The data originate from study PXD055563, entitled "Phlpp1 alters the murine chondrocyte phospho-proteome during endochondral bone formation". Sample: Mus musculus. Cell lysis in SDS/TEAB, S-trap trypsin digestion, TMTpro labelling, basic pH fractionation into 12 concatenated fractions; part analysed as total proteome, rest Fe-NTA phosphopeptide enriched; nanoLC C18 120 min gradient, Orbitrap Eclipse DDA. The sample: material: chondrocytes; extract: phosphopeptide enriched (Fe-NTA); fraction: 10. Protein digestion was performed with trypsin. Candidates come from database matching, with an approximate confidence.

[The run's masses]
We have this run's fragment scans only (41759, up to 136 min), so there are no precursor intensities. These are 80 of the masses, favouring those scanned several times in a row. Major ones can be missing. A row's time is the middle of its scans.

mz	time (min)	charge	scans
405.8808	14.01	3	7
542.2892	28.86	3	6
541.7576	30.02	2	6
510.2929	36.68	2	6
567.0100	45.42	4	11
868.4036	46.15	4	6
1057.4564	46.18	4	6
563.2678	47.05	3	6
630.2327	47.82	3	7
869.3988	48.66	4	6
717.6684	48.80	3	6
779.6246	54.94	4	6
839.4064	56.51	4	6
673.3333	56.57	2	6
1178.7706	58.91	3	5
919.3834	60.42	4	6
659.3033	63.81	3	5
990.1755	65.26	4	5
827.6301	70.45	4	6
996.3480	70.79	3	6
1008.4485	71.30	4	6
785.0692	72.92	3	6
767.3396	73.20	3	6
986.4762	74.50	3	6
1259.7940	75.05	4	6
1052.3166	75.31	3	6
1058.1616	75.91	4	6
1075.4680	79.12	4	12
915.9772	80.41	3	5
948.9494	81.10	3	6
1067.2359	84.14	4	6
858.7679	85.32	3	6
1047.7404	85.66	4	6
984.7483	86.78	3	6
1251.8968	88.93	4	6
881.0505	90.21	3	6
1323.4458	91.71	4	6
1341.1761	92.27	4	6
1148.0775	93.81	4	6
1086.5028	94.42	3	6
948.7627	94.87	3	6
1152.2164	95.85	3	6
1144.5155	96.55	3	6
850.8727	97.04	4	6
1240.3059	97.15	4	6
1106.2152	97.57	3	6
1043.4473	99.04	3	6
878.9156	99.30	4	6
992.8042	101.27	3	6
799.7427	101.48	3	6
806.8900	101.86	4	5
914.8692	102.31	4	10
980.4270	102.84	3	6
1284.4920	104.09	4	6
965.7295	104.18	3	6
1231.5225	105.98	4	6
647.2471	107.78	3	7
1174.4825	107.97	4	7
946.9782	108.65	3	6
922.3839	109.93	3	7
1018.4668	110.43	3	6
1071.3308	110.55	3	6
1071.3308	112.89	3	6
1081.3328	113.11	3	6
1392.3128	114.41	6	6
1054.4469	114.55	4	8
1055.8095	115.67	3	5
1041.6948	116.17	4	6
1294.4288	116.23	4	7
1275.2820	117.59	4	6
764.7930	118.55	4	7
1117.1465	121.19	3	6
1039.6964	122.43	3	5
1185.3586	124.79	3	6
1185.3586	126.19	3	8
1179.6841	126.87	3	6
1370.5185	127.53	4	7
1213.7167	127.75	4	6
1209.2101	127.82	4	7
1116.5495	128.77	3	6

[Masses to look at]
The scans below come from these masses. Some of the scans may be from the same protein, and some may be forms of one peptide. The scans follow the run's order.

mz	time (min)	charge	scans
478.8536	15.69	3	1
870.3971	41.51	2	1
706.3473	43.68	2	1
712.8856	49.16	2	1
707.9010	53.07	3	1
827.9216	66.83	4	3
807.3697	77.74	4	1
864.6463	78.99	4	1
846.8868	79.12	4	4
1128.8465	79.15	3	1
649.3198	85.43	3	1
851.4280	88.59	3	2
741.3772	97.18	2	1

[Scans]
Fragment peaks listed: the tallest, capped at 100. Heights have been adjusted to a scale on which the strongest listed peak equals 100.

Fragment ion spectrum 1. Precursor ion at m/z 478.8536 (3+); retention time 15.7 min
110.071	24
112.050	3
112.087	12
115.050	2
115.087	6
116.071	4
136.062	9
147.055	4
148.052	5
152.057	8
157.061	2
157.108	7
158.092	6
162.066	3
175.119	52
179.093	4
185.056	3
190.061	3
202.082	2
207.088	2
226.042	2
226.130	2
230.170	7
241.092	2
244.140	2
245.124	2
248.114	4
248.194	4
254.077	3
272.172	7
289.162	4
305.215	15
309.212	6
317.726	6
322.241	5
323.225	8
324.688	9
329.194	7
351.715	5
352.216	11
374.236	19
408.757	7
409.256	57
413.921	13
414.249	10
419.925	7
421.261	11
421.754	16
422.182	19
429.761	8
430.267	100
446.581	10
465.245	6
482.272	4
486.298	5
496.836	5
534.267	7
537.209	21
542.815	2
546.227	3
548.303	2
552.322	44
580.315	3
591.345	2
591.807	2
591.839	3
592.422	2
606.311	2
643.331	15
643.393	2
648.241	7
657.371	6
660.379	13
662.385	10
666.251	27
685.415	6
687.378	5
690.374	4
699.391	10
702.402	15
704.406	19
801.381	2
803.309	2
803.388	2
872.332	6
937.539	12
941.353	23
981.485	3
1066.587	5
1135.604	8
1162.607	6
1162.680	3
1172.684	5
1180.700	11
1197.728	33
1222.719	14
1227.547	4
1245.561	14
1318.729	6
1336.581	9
Best hit: [TMTpro]-C[Carbamidomethyl]S[Phospho]HEDC[Carbamidomethyl]SR (confidence 0.99)
Source protein: Protein PML (Pml, Q60953)
Peaks accounted for:
110.071  Imm-H
112.087  Imm-R-NH3
157.108  y1-H2O
158.092  y1-NH3
175.119  y1
244.140  y2-H2O
245.124  y2-NH3
305.215  cleaved tag
422.182  y3
465.245  b1
534.267  b2-H3PO4
537.209  y4
648.241  y5-H2O
666.251  y5
803.309  y6
872.332  y7-H3PO4

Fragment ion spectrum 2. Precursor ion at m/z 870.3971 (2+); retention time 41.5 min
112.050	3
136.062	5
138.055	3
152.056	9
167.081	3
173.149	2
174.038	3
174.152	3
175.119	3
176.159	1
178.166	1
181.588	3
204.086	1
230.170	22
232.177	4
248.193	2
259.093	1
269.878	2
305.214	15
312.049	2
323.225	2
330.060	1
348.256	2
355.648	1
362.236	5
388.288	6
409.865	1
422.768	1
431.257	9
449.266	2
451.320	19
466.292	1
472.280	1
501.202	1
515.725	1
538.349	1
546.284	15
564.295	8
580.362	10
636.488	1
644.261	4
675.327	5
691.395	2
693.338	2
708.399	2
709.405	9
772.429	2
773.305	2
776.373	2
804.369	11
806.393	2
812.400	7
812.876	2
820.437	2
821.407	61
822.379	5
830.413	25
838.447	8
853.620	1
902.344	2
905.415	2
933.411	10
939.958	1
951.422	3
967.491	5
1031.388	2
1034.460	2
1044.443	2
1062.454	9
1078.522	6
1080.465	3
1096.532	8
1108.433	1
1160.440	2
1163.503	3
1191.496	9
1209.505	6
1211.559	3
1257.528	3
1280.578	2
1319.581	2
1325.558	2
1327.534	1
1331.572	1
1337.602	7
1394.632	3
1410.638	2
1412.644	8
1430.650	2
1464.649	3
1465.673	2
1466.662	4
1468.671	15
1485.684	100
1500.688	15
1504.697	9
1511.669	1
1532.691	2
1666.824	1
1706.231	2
Best hit: [TMTpro]-GS[Phospho]EDEEEEK[TMTpro] (confidence 0.65); [TMTpro]-GS[Phospho]EEDEEEK[TMTpro] (confidence 0.10)
Two adjacent residues could be the other way round.
Peaks accounted for, assuming the first:
305.214  cleaved tag
362.236  b1
431.257  b2-H3PO4
451.320  y1
580.362  y2
675.327  b4-H3PO4
691.395  y3-H2O
709.405  y3
773.305  b4
804.369  b5-H3PO4
820.437  y4-H2O
821.407  parent-H3PO4 2+
838.447  y4
902.344  b5
933.411  b6-H3PO4
967.491  y5
1031.388  b6
1062.454  b7-H3PO4
1160.440  b7
1191.496  b8-H3PO4
1211.559  y7
1280.578  y8-H3PO4

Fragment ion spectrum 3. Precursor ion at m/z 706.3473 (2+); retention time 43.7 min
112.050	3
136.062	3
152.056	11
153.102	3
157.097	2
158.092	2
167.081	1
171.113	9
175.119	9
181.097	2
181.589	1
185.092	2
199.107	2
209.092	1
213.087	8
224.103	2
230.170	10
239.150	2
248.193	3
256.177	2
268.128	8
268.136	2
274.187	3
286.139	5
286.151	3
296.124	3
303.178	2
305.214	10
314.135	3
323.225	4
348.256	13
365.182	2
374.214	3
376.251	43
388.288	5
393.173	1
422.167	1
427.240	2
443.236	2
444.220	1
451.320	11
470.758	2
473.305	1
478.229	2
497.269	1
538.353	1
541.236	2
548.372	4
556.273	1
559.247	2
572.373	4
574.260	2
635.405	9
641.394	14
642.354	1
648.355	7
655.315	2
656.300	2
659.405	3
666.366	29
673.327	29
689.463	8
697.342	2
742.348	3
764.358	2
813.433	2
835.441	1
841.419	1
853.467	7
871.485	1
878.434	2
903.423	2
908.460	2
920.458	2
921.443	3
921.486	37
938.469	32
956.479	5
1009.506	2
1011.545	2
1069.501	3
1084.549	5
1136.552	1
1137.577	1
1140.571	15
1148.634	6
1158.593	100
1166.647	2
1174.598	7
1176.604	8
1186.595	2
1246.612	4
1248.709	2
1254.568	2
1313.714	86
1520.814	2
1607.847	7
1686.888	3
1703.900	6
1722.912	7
Best hit: [TMTpro]-APVS[Phospho]PDSAQR (confidence 0.99)
Source protein: Undifferentiated embryonic cell transcription factor 1 (Utf1, Q6J1H4)
Peaks accounted for:
158.092  y1-NH3
175.119  y1
286.151  y2-NH3
303.178  y2
305.214  cleaved tag
348.256  a1
374.214  y3
376.251  b1
443.236  y4-H2O
444.220  y4-NH3
473.305  b2
559.247  y5-NH3
572.373  b3
641.394  b4-H3PO4
655.315  y6-H2O
656.300  y6-NH3
673.327  y6
697.342  parent-H2O 2+
742.348  y7-H3PO4
841.419  y8-H3PO4
853.467  b6-H3PO4
938.469  y9-H3PO4
1011.545  b8-H3PO4

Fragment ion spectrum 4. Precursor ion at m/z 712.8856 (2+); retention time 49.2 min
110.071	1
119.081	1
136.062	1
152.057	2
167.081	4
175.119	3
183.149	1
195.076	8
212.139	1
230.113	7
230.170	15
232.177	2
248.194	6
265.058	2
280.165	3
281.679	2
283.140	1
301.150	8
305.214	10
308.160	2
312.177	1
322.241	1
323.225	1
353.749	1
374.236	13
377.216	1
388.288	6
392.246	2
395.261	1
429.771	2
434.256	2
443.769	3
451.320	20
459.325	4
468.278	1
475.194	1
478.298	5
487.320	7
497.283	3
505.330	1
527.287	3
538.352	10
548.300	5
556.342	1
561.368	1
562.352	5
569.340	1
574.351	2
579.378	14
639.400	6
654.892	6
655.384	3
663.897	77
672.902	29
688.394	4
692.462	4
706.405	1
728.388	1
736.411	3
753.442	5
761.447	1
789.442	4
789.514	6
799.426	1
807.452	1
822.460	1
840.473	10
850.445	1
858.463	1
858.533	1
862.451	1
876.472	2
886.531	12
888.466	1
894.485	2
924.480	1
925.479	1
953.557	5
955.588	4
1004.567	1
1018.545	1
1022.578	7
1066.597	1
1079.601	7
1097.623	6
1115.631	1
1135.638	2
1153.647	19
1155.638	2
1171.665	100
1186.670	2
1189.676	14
Best hit: [TMTpro]-S[Phospho]ISNTSK[TMTpro] (confidence 0.85); [TMTpro]-SIS[Phospho]NTSK[TMTpro] (confidence 0.15)
These differ only in where the modification sits.
Source protein: Protein ELYS (Ahctf1, Q8CJF7)
Peaks accounted for, assuming the first:
305.214  cleaved tag
451.320  y1
468.278  y6-H2O 2+
487.320  b2-H3PO4
538.352  y2
574.351  b3-H3PO4
639.400  y3
663.897  parent-H3PO4 2+
688.394  b4-H3PO4
736.411  y4-NH3
753.442  y4
789.442  b5-H3PO4
822.460  y5-H2O
840.473  y5
876.472  b6-H3PO4
953.557  y6

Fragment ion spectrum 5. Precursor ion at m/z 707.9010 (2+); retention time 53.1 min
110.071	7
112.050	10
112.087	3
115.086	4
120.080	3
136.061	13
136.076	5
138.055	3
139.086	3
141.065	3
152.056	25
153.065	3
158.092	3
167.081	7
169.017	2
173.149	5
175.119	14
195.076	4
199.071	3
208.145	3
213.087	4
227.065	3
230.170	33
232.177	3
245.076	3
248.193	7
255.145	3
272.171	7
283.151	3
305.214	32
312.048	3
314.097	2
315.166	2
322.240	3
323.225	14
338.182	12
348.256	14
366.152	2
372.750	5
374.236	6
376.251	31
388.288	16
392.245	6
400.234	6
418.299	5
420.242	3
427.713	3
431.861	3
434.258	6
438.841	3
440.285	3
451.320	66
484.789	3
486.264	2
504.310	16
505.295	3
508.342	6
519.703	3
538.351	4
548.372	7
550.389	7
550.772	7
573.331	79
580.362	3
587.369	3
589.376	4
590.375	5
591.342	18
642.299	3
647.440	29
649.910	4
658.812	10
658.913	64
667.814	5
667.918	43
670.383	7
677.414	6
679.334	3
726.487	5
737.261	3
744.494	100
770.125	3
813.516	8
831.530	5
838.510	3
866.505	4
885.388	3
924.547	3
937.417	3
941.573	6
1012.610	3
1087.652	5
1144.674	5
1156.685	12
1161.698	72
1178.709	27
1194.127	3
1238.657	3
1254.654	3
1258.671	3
Best hit: [TMTpro]-AQS[Phospho]PPVK[TMTpro] (confidence 0.99)
Source protein: Kinesin-like protein KIFC3 (Kifc3, O35231)
Peaks accounted for:
305.214  cleaved tag
348.256  a1
372.750  y4 2+
376.251  b1
451.320  y1
504.310  b2
550.389  y2
573.331  b3-H3PO4
647.440  y3
658.913  parent-H3PO4 2+
670.383  b4-H3PO4
726.487  y4-H2O
744.494  y4
813.516  y5-H3PO4
866.505  b6-H3PO4
941.573  y6-H3PO4

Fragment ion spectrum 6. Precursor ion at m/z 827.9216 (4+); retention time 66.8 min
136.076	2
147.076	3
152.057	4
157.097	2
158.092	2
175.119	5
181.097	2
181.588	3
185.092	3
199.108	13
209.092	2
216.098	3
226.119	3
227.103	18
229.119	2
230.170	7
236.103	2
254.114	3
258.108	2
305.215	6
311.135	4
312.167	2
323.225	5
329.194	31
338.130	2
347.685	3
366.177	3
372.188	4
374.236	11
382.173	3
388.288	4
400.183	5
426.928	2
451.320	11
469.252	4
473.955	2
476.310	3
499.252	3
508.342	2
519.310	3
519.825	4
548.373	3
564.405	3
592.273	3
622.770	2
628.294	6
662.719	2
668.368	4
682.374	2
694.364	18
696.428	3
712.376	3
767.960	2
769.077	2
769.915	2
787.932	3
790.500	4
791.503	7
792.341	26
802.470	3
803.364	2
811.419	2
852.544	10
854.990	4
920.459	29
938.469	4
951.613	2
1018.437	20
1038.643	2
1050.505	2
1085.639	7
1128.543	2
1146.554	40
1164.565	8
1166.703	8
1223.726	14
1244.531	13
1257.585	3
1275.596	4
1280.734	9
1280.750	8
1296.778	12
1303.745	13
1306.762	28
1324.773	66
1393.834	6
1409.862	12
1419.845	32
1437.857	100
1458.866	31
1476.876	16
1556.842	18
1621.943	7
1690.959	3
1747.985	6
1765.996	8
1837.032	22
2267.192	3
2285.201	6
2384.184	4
Best hit: [TMTpro]-K[TMTpro]DVSQGTLPSSGAVEPEPEPQGT[Phospho]PGR (confidence 0.99)
Source protein: Protein ELYS (Ahctf1, Q8CJF7)
Peaks accounted for:
157.097  PS-CO internal
158.092  y1-NH3
175.119  y1
185.092  PS internal
199.108  EP-CO internal
209.092  EP-H2O internal
216.098  SQ internal
226.119  PQ internal
227.103  EP internal
229.119  VE internal
305.215  cleaved tag
312.167  y3-NH3
329.194  y3
347.685  y7-H3PO4 2+
372.188  VSQG internal
400.183  PSSGA internal
469.252  y5-H3PO4
476.310  b3 2+
499.252  PSSGAV internal
519.825  b4 2+
622.770  y11 2+
694.364  y7-H3PO4
767.960  b9 2+
792.341  y7
802.470  b10-H2O 2+
852.544  b2
854.990  b11 2+
920.459  y9-H3PO4
951.613  b3
1018.437  y9
1038.643  b4
1146.554  y11-H3PO4
1166.703  b5
1223.726  b6
1244.531  y11
1275.596  y12-H3PO4
1296.778  a7
1306.762  b7-H2O
1324.773  b7
1409.862  a8
1419.845  b8-H2O
1437.857  b8
1621.943  b10
1690.959  b11-H2O
1747.985  b12-H2O
1765.996  b12
1837.032  b13

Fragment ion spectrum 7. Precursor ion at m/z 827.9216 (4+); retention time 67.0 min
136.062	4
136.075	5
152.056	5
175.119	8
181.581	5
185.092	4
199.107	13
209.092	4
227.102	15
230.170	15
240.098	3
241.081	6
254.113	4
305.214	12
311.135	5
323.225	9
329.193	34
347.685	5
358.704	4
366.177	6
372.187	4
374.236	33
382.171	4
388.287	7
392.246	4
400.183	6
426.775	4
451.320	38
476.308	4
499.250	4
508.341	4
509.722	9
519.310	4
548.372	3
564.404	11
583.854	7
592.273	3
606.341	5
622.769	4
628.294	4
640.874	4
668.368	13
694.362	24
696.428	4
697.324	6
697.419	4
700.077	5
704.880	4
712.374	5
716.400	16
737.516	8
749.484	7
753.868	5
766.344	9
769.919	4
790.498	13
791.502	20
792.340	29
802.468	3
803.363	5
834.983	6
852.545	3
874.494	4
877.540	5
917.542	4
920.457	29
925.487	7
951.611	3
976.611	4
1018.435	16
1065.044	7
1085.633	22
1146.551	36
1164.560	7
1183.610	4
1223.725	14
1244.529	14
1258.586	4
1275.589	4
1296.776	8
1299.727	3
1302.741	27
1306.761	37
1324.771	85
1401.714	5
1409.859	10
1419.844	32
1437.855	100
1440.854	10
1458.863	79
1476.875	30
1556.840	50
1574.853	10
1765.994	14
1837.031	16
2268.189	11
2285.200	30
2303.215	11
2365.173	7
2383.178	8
The same precursor as scan 6 and at about the same time. Recurring here: scan 6's b12, b13, y1, y3, y7, y9, y11 and y11 2+.
Best hit: [TMTpro]-K[TMTpro]DVSQGTLPSSGAVEPEPEPQGT[Phospho]PGR (confidence 0.99)
Source protein: Protein ELYS (Ahctf1, Q8CJF7)
Peaks accounted for:
175.119  y1
185.092  PS internal
199.107  EP-CO internal
209.092  EP-H2O internal
227.102  EP internal
305.214  cleaved tag
329.193  y3
347.685  y7-H3PO4 2+
372.187  VSQG internal
400.183  PSSGA internal
426.775  b2 2+
476.308  b3 2+
499.250  PSSGAV internal
509.722  y9 2+
583.854  b5 2+
622.769  y11 2+
694.362  y7-H3PO4
737.516  b1
792.340  y7
802.468  b10-H2O 2+
852.545  b2
874.494  b12-H2O 2+
920.457  y9-H3PO4
951.611  b3
1018.435  y9
1146.551  y11-H3PO4
1223.725  b6
1244.529  y11
1275.589  y12-H3PO4
1296.776  a7
1306.761  b7-H2O
1324.771  b7
1409.859  a8
1419.844  b8-H2O
1437.855  b8
1765.994  b12
1837.031  b13

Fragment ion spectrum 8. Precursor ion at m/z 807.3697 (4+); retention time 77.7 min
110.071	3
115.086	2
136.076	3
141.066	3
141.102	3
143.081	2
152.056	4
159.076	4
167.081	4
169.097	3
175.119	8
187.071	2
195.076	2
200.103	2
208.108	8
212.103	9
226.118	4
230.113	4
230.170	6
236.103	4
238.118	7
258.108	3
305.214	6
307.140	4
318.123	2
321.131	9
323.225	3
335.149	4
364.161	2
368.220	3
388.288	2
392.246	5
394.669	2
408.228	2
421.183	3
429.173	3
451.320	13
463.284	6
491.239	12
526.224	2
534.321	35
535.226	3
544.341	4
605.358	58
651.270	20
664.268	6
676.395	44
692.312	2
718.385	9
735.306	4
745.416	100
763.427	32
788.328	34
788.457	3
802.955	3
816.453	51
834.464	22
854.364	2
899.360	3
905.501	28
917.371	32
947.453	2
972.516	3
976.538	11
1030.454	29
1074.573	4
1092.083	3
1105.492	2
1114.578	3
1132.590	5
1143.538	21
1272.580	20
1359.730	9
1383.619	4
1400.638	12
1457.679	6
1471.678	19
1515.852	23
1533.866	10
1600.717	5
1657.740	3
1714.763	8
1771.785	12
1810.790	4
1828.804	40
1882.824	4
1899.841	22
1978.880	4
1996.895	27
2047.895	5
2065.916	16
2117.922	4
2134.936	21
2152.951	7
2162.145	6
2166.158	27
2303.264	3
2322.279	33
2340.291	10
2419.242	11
Best hit: [TMTpro]-SAAAASAAASS[Phospho]PAGGGGEAQELLEHC[Carbamidomethyl]GVC[Carbamidomethyl]R (confidence 0.85); [TMTpro]-SAAAASAAAS[Phospho]SPAGGGGEAQELLEHC[Carbamidomethyl]GVC[Carbamidomethyl]R (confidence 0.10)
These differ only in where the modification sits.
Source protein: Transcription intermediary factor 1-beta (Trim28, Q62318)
Peaks accounted for, assuming the first:
110.071  Imm-H
115.086  AA-CO internal
141.066  AS-H2O internal
141.102  PA-CO internal
143.081  AA internal
159.076  AS internal
169.097  PA internal
175.119  y1
187.071  GE internal
200.103  AQ internal
212.103  AAS-H2O internal
226.118  PAG internal
230.113  AAS internal
258.108  QE internal
305.214  cleaved tag
318.123  y2-NH3
335.149  y2
392.246  b1
394.669  y6 2+
463.284  b2
491.239  y4
534.321  b3
605.358  b4
651.270  y5
676.395  b5
692.312  y11-NH3 2+
745.416  b6-H2O
763.427  b6
788.328  y6
816.453  b7-H2O
834.464  b7
899.360  y7-H2O
905.501  b8
917.371  y7
976.538  b9
1030.454  y8
1132.590  b11-H3PO4
1143.538  y9
1272.580  y10
1383.619  y11-NH3
1400.638  y11
1471.678  y12
1600.717  y13
1657.740  y14
1714.763  y15
1771.785  y16
1810.790  y17-H2O
1828.804  y17
1882.824  y18-NH3
1899.841  y18
1978.880  y19-H2O
1996.895  y19
2065.916  b21-H2O
2152.951  y21-H3PO4

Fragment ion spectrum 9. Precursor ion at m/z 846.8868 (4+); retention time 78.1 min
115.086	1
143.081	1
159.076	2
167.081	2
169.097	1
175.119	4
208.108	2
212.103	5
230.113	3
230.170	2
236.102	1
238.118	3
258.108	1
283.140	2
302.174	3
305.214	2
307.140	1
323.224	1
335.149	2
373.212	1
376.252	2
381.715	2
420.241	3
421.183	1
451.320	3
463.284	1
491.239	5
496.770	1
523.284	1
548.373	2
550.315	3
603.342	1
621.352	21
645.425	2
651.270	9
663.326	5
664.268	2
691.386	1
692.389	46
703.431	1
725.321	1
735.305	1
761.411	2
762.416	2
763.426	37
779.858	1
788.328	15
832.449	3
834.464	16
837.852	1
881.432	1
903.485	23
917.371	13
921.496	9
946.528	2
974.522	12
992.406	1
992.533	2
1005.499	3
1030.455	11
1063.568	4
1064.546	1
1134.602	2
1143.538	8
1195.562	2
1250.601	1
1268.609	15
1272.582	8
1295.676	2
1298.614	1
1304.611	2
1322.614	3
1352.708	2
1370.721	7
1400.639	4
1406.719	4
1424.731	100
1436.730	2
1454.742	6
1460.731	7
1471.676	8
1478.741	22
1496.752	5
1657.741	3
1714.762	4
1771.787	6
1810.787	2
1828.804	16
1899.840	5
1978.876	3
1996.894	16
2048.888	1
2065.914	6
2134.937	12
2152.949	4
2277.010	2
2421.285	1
Compared with scan 8, this peptide measures about 158.07 Da heavier. Shared peaks include that scan's y11, y12, y14, y15, y16, y17, y18 and y19. Shifted by that mass: scan 8's b1 to 550.315 (b3 here), b2 to 621.352 (b4 here), b3 to 692.389 (b5 here), b4 to 763.426 (b6 here), b5 to 834.464 (b7 here).
Best hit: [TMTpro]-ASSAAAASAAASS[Phospho]PAGGGGEAQELLEHC[Carbamidomethyl]GVC[Carbamidomethyl]R (confidence 0.90); [TMTpro]-ASSAAAASAAAS[Phospho]SPAGGGGEAQELLEHC[Carbamidomethyl]GVC[Carbamidomethyl]R (confidence 0.05)
These differ only in where the modification sits.
Source protein: Transcription intermediary factor 1-beta (Trim28, Q62318)
Peaks accounted for, assuming the first:
115.086  AA-CO internal
143.081  AA internal
159.076  SA internal
169.097  PA internal
175.119  y1
212.103  SAA-H2O internal
230.113  SAA internal
258.108  QE internal
283.140  PAGG internal
305.214  cleaved tag
335.149  y2
376.252  b1
463.284  b2
491.239  y4
550.315  b3
603.342  b4-H2O
621.352  b4
651.270  y5
692.389  b5
763.426  b6
788.328  y6
834.464  b7
903.485  b8-H2O
917.371  y7
921.496  b8
974.522  b9-H2O
992.533  b9
1030.455  y8
1063.568  b10
1134.602  b11
1143.538  y9
1272.582  y10
1400.639  y11
1471.676  y12
1657.741  y14
1714.762  y15
1771.787  y16
1810.787  y17-H2O
1828.804  y17
1899.840  y18
1978.876  y19-H2O
1996.894  y19
2065.914  y20-H3PO4
2152.949  y21-H3PO4

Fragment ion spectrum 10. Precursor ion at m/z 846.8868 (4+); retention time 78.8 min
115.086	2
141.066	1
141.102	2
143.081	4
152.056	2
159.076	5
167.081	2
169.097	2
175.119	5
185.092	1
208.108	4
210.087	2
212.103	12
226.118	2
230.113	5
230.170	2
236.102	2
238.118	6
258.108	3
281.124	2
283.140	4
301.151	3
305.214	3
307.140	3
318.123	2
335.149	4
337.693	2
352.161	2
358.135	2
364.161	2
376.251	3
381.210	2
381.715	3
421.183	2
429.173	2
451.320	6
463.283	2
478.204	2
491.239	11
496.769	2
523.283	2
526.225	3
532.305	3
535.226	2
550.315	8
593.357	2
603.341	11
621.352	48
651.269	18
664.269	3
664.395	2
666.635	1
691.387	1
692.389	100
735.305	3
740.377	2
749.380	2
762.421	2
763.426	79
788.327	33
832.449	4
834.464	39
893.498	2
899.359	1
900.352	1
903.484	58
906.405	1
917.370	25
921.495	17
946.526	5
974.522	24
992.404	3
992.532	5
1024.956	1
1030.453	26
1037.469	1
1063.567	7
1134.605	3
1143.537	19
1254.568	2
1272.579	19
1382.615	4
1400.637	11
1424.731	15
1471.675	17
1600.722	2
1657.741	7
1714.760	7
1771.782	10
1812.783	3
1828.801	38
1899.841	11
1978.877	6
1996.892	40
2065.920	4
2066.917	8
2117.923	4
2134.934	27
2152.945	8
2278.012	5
Same precursor as scan 9. Shared peaks include that scan's y11, y12, y14, y15, y16, y17, y18 and y19.
Best hit: [TMTpro]-ASSAAAASAAASS[Phospho]PAGGGGEAQELLEHC[Carbamidomethyl]GVC[Carbamidomethyl]R (confidence 0.90); [TMTpro]-ASSAAAASAAAS[Phospho]SPAGGGGEAQELLEHC[Carbamidomethyl]GVC[Carbamidomethyl]R (confidence 0.10)
These differ only in where the modification sits.
Source protein: Transcription intermediary factor 1-beta (Trim28, Q62318)
Peaks accounted for, assuming the first:
115.086  AA-CO internal
141.066  SA-H2O internal
141.102  PA-CO internal
143.081  AA internal
159.076  SA internal
169.097  PA internal
175.119  y1
212.103  SAA-H2O internal
226.118  PAG internal
230.113  SAA internal
258.108  QE internal
283.140  PAGG internal
301.151  SAAA internal
305.214  cleaved tag
318.123  y2-NH3
335.149  y2
376.251  b1
463.283  b2
491.239  y4
532.305  b3-H2O
550.315  b3
593.357  a4
603.341  b4-H2O
621.352  b4
651.269  y5
664.395  a5
692.389  b5
763.426  b6
788.327  y6
834.464  b7
893.498  a8
899.359  y7-H2O
903.484  b8-H2O
917.370  y7
921.495  b8
974.522  b9-H2O
992.532  b9
1030.453  y8
1063.567  b10
1134.605  b11
1143.537  y9
1254.568  y10-H2O
1272.579  y10
1400.637  y11
1471.675  y12
1600.722  y13
1657.741  y14
1714.760  y15
1771.782  y16
1828.801  y17
1899.841  y18
1978.877  y19-H2O
1996.892  y19
2065.920  y20-H3PO4
2066.917  y20-H3PO4 isotope
2152.945  y21-H3PO4

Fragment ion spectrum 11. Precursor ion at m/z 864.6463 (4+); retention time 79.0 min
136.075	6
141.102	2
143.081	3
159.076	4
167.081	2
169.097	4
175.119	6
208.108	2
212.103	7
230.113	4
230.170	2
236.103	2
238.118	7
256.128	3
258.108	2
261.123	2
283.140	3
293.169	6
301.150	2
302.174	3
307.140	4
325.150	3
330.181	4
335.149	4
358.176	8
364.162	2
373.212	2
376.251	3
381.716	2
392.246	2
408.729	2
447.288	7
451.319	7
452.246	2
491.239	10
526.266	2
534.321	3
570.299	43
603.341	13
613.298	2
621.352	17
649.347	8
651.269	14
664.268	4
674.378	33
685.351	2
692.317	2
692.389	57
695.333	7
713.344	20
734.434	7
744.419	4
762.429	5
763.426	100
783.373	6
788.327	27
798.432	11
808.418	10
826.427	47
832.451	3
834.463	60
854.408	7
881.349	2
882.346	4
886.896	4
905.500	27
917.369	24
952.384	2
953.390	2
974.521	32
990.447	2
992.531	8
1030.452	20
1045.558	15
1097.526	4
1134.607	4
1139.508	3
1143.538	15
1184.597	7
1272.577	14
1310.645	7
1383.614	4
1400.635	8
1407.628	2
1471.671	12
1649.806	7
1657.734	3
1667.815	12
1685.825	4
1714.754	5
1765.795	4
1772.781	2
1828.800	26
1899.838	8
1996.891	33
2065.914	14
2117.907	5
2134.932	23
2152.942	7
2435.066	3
Against scan 9, this peptide measures about 71.04 Da heavier. The peaks in common include scan 9's y10, y11, y12, y14, y15, y17, y18 and y19. Shifted by that mass: that scan's b2 to 534.321 (b3 here), b3 to 621.352 (b4 here), b4 to 692.389 (b5 here), b5 to 763.426 (b6 here), b6 to 834.463 (b7 here).
Best hit: [TMTpro]-AASSAAAASAAASS[Phospho]PAGGGGEAQELLEHC[Carbamidomethyl]GVC[Carbamidomethyl]R (confidence 0.85); [TMTpro]-AASSAAAASAAAS[Phospho]SPAGGGGEAQELLEHC[Carbamidomethyl]GVC[Carbamidomethyl]R (confidence 0.10)
These differ only in where the modification sits.
Source protein: Transcription intermediary factor 1-beta (Trim28, Q62318)
Peaks accounted for, assuming the first:
141.102  PA-CO internal
143.081  AA internal
159.076  AS internal
169.097  PA internal
175.119  y1
212.103  SAA-H2O internal
230.113  SAA internal
258.108  QE internal
283.140  PAGG internal
301.150  SAAA internal
335.149  y2
376.251  b1
447.288  b2
491.239  y4
534.321  b3
603.341  b4-H2O
621.352  b4
651.269  y5
674.378  b5-H2O
692.389  b5
763.426  b6
788.327  y6
834.463  b7
905.500  b8
917.369  y7
974.521  b9-H2O
992.531  b9
1030.452  y8
1045.558  b10-H2O
1134.607  b11
1143.538  y9
1272.577  y10
1383.614  y11-NH3
1400.635  y11
1471.671  y12
1657.734  y14
1714.754  y15
1828.800  y17
1899.838  y18
1996.891  y19
2065.914  y20-H3PO4
2152.942  y21-H3PO4

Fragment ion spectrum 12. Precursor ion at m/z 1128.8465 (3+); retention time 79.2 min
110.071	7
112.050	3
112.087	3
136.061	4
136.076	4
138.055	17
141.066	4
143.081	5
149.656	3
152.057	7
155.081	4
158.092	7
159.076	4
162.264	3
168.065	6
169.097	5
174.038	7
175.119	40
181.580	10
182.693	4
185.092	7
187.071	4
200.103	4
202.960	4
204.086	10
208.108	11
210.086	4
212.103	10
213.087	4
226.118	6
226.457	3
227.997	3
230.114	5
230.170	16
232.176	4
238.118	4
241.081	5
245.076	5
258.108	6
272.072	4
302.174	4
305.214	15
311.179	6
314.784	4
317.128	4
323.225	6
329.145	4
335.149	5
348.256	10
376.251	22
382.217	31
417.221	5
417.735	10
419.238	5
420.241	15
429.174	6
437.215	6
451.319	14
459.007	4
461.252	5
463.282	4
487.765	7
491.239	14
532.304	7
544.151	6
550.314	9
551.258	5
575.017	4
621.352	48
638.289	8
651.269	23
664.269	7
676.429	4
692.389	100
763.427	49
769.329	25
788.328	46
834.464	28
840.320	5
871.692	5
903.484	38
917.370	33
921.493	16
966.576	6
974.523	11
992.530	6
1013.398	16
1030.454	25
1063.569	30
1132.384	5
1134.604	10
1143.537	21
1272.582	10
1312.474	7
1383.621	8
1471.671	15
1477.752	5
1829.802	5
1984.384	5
Same neutral mass as scan 9, at another charge. The peaks in common include that scan's y4, y5, y6, y7, y8, y9, y10 and y12.
Best hit: [TMTpro]-ASSAAAASAAASS[Phospho]PAGGGGEAQELLEHC[Carbamidomethyl]GVC[Carbamidomethyl]R (confidence 0.70); [TMTpro]-ASSAAAASAAAS[Phospho]SPAGGGGEAQELLEHC[Carbamidomethyl]GVC[Carbamidomethyl]R (confidence 0.30)
These differ only in where the modification sits.
Source protein: Transcription intermediary factor 1-beta (Trim28, Q62318)
Peaks accounted for, assuming the first:
110.071  Imm-H
112.087  Imm-R-NH3
141.066  SA-H2O internal
143.081  AA internal
158.092  y1-NH3
159.076  SA internal
169.097  PA internal
175.119  y1
187.071  GE internal
200.103  AQ internal
212.103  SAA-H2O internal
226.118  PAG internal
230.114  SAA internal
258.108  QE internal
305.214  cleaved tag
317.128  C[Carbamidomethyl]GV internal
329.145  EAQ internal
335.149  y2
348.256  a1
376.251  b1
463.282  b2
491.239  y4
532.304  b3-H2O
550.314  b3
621.352  b4
651.269  y5
692.389  b5
763.427  b6
788.328  y6
834.464  b7
903.484  b8-H2O
917.370  y7
921.493  b8
974.523  b9-H2O
992.530  b9
1030.454  y8
1063.569  b10
1134.604  b11
1143.537  y9
1272.582  y10
1383.621  y11-NH3
1471.671  y12

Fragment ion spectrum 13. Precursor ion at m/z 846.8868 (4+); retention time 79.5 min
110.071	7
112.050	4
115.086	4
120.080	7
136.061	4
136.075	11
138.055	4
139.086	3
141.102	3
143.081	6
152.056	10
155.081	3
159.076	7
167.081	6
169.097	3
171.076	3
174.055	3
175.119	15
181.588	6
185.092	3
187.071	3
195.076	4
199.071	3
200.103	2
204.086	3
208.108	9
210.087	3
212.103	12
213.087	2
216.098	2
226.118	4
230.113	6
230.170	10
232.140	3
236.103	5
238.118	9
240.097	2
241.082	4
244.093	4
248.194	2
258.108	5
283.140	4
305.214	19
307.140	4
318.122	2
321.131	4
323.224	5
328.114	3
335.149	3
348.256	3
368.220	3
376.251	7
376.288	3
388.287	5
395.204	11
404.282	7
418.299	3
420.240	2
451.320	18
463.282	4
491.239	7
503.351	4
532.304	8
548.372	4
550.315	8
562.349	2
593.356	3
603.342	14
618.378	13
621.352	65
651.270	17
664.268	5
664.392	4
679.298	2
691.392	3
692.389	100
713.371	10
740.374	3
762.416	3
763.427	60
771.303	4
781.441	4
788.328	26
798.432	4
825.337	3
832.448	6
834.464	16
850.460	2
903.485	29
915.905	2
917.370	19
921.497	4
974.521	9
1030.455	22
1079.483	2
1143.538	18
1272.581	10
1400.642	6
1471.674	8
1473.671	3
Same precursor as scan 9. Recurring here: scan 9's y5, y6, y7, y8, y9, y10, y11 and y12.
Best hit: [TMTpro]-ASSAAAASAAASS[Phospho]PAGGGGEAQELLEHC[Carbamidomethyl]GVC[Carbamidomethyl]R (confidence 0.75); [TMTpro]-ASSAAAASAAAS[Phospho]SPAGGGGEAQELLEHC[Carbamidomethyl]GVC[Carbamidomethyl]R (confidence 0.20)
These differ only in where the modification sits.
Source protein: Transcription intermediary factor 1-beta (Trim28, Q62318)
Peaks accounted for, assuming the first:
110.071  Imm-H
115.086  AA-CO internal
141.102  PA-CO internal
143.081  AA internal
159.076  SA internal
169.097  PA internal
175.119  y1
187.071  GE internal
200.103  AQ internal
212.103  SAA-H2O internal
226.118  PAG internal
230.113  SAA internal
240.097  QE-H2O internal
244.093  GGE internal
258.108  QE internal
283.140  PAGG internal
305.214  cleaved tag
318.122  y2-NH3
335.149  y2
348.256  a1
376.251  b1
463.282  b2
491.239  y4
532.304  b3-H2O
550.315  b3
593.356  a4
603.342  b4-H2O
621.352  b4
651.270  y5
664.392  a5
692.389  b5
763.427  b6
771.303  y6-NH3
788.328  y6
834.464  b7
903.485  b8-H2O
917.370  y7
921.497  b8
974.521  b9-H2O
1030.455  y8
1143.538  y9
1272.581  y10
1400.642  y11
1471.674  y12

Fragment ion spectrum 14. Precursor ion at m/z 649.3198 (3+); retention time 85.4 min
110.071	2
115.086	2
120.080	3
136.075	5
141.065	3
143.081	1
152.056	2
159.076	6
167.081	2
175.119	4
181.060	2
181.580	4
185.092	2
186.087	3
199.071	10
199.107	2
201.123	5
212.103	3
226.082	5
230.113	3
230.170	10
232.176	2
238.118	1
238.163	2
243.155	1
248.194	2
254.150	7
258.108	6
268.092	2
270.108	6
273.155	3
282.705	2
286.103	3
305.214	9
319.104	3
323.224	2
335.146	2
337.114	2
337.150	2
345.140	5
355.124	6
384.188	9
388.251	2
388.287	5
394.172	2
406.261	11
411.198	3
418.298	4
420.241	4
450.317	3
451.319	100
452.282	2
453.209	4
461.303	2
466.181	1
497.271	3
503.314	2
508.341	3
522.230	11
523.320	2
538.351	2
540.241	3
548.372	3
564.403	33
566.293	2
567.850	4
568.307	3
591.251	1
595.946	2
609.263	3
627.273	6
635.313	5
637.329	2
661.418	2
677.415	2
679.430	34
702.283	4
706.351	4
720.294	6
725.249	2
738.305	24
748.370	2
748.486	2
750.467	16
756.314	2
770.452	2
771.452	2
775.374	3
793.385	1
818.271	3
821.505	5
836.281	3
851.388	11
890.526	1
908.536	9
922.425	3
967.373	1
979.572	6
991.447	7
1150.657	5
Best hit: [Acetyl]-SSSS[Phospho]PTGQIASAADIK[TMTpro] (confidence 0.40); [Acetyl]-SS[Phospho]SSPTGQIASAADIK[TMTpro] (confidence 0.20); [Acetyl]-SSS[Phospho]SPTGQIASAADIK[TMTpro] (confidence 0.10); [Acetyl]-SSSSPT[Phospho]GQIASAADIK[TMTpro] (confidence 0.10)
These differ only in where the modification sits.
Source protein: Homeobox protein SIX4 (Six4, Q61321)
Peaks accounted for, assuming the first:
115.086  AA-CO internal
141.065  TG-H2O internal
143.081  AA internal
159.076  TG internal
186.087  GQ internal
199.071  b2-H2O
199.107  PT internal
212.103  ASA-H2O internal
230.113  ASA internal
258.108  AAD internal
282.705  y2 2+
286.103  b3-H2O
305.214  cleaved tag
345.140  SAAD internal
384.188  PTGQ internal
451.319  y1
497.271  PTGQI internal
564.403  y2
568.307  PTGQIA internal
661.418  y3-H2O
679.430  y3
750.467  y4
756.314  b8-H3PO4
821.505  y5
836.281  b8-H2O
890.526  y6-H2O
908.536  y6
967.373  b9
979.572  y7

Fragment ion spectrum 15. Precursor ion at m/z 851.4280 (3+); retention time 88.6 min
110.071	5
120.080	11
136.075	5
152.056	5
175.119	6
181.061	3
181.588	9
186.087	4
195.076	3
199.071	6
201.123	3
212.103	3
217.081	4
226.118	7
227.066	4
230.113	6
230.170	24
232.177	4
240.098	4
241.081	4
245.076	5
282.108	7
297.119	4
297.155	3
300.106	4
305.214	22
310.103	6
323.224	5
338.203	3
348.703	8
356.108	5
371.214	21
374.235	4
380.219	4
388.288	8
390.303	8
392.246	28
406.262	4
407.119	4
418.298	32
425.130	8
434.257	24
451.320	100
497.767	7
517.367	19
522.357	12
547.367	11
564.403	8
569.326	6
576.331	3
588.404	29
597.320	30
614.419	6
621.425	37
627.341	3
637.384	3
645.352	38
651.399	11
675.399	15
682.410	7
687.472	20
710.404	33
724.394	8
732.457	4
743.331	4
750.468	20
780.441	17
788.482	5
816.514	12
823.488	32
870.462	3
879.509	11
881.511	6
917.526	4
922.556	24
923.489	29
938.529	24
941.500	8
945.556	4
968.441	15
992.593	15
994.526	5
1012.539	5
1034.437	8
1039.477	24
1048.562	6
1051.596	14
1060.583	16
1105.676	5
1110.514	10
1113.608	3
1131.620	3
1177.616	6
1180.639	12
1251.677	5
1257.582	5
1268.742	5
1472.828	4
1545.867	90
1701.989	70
Best hit: [TMTpro]-SPSS[Phospho]PQAAFTQQGMEGIK[TMTpro] (confidence 0.98)
Source protein: T-box transcription factor TBX5 (Tbx5, P70326)
Peaks accounted for:
120.080  Imm-F
297.155  PQA internal
305.214  cleaved tag
392.246  b1
451.320  y1
564.403  y2
576.331  b3
621.425  y3
645.352  b4-H3PO4
732.457  y4-H2O
743.331  b4
750.468  y4
870.462  b6-H3PO4
881.511  y5
938.529  y6
941.500  b7-H3PO4
968.441  b6
1012.539  b8-H3PO4
1039.477  b7
1110.514  b8
1177.616  y8-NH3
1257.582  b9

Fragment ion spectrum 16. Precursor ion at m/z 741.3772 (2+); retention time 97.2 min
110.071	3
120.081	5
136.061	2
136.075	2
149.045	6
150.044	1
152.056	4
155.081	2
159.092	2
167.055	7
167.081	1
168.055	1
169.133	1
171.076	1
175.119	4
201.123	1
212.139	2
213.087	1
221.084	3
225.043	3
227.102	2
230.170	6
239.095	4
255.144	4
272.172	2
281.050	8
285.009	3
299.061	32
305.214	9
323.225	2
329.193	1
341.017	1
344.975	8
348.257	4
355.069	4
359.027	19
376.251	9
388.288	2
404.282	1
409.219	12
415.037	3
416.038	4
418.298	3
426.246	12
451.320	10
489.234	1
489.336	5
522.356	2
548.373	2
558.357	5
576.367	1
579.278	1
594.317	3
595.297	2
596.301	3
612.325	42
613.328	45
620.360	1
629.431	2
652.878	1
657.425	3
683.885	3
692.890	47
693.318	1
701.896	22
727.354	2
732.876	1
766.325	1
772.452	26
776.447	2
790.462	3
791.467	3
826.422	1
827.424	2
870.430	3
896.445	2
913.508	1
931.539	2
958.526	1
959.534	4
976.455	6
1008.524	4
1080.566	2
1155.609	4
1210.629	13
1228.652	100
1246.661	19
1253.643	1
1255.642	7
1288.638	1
Best hit: [TMTpro]-ALS[Phospho]VDWPGPR (confidence 0.99)
Source protein: Kinesin-like protein KIFC3 (Kifc3, O35231)
Peaks accounted for:
159.092  Imm-W
175.119  y1
255.144  y2-NH3
272.172  y2
305.214  cleaved tag
329.193  y3
348.257  a1
376.251  b1
409.219  y4-NH3
426.246  y4
489.336  b2
558.357  b3-H3PO4
595.297  y5-NH3
612.325  y5
657.425  b4-H3PO4
727.354  y6
772.452  b5-H3PO4
826.422  y7
870.430  b5
958.526  b6-H3PO4
1008.524  y9-H3PO4

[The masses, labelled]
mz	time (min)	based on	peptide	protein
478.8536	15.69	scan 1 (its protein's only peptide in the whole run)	[TMTpro]-C[Carbamidomethyl]S[Phospho]HEDC[Carbamidomethyl]SR	Pml (rests on one peptide)
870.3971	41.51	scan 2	[TMTpro]-GS[Phospho]EDEEEEK[TMTpro] (uncertain)	-
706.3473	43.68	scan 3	[TMTpro]-APVS[Phospho]PDSAQR	Utf1
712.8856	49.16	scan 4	[TMTpro]-S[Phospho]ISNTSK[TMTpro] (site uncertain)	Ahctf1
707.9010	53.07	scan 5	[TMTpro]-AQS[Phospho]PPVK[TMTpro]	Kifc3
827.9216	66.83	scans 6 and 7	[TMTpro]-K[TMTpro]DVSQGTLPSSGAVEPEPEPQGT[Phospho]PGR	Ahctf1
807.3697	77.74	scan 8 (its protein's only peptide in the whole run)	[TMTpro]-SAAAASAAASS[Phospho]PAGGGGEAQELLEHC[Carbamidomethyl]GVC[Carbamidomethyl]R (site uncertain)	Trim28 (rests on one peptide)
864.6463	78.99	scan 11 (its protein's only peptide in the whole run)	[TMTpro]-AASSAAAASAAASS[Phospho]PAGGGGEAQELLEHC[Carbamidomethyl]GVC[Carbamidomethyl]R (site uncertain)	Trim28 (rests on one peptide)
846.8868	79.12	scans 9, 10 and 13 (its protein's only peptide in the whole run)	[TMTpro]-ASSAAAASAAASS[Phospho]PAGGGGEAQELLEHC[Carbamidomethyl]GVC[Carbamidomethyl]R (site uncertain)	Trim28 (rests on one peptide)
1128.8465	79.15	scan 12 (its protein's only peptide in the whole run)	[TMTpro]-ASSAAAASAAASS[Phospho]PAGGGGEAQELLEHC[Carbamidomethyl]GVC[Carbamidomethyl]R (site uncertain)	Trim28 (rests on one peptide)
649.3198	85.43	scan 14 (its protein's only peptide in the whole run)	[Acetyl]-SSSS[Phospho]PTGQIASAADIK[TMTpro] (site uncertain)	Six4 (rests on one peptide)
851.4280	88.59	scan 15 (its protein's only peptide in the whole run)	[TMTpro]-SPSS[Phospho]PQAAFTQQGMEGIK[TMTpro]	Tbx5 (rests on one peptide)
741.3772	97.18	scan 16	[TMTpro]-ALS[Phospho]VDWPGPR	Kifc3

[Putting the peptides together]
- Scans 4, 6 and 7: 2 peptides of Protein ELYS (Ahctf1, Q8CJF7). These scans cover residues 1802-1827 and 2142-2148 of its 2243 residues.
- Scans 5 and 16: 2 peptides of Kinesin-like protein KIFC3 (Kifc3, O35231). These scans cover residues 84-93 and 247-253 of its 824 residues.
- Scans 8, 9, 10, 11, 12 and 13: 3 peptides of Transcription intermediary factor 1-beta (Trim28, Q62318). These scans cover residues 38-70 of its 834 residues.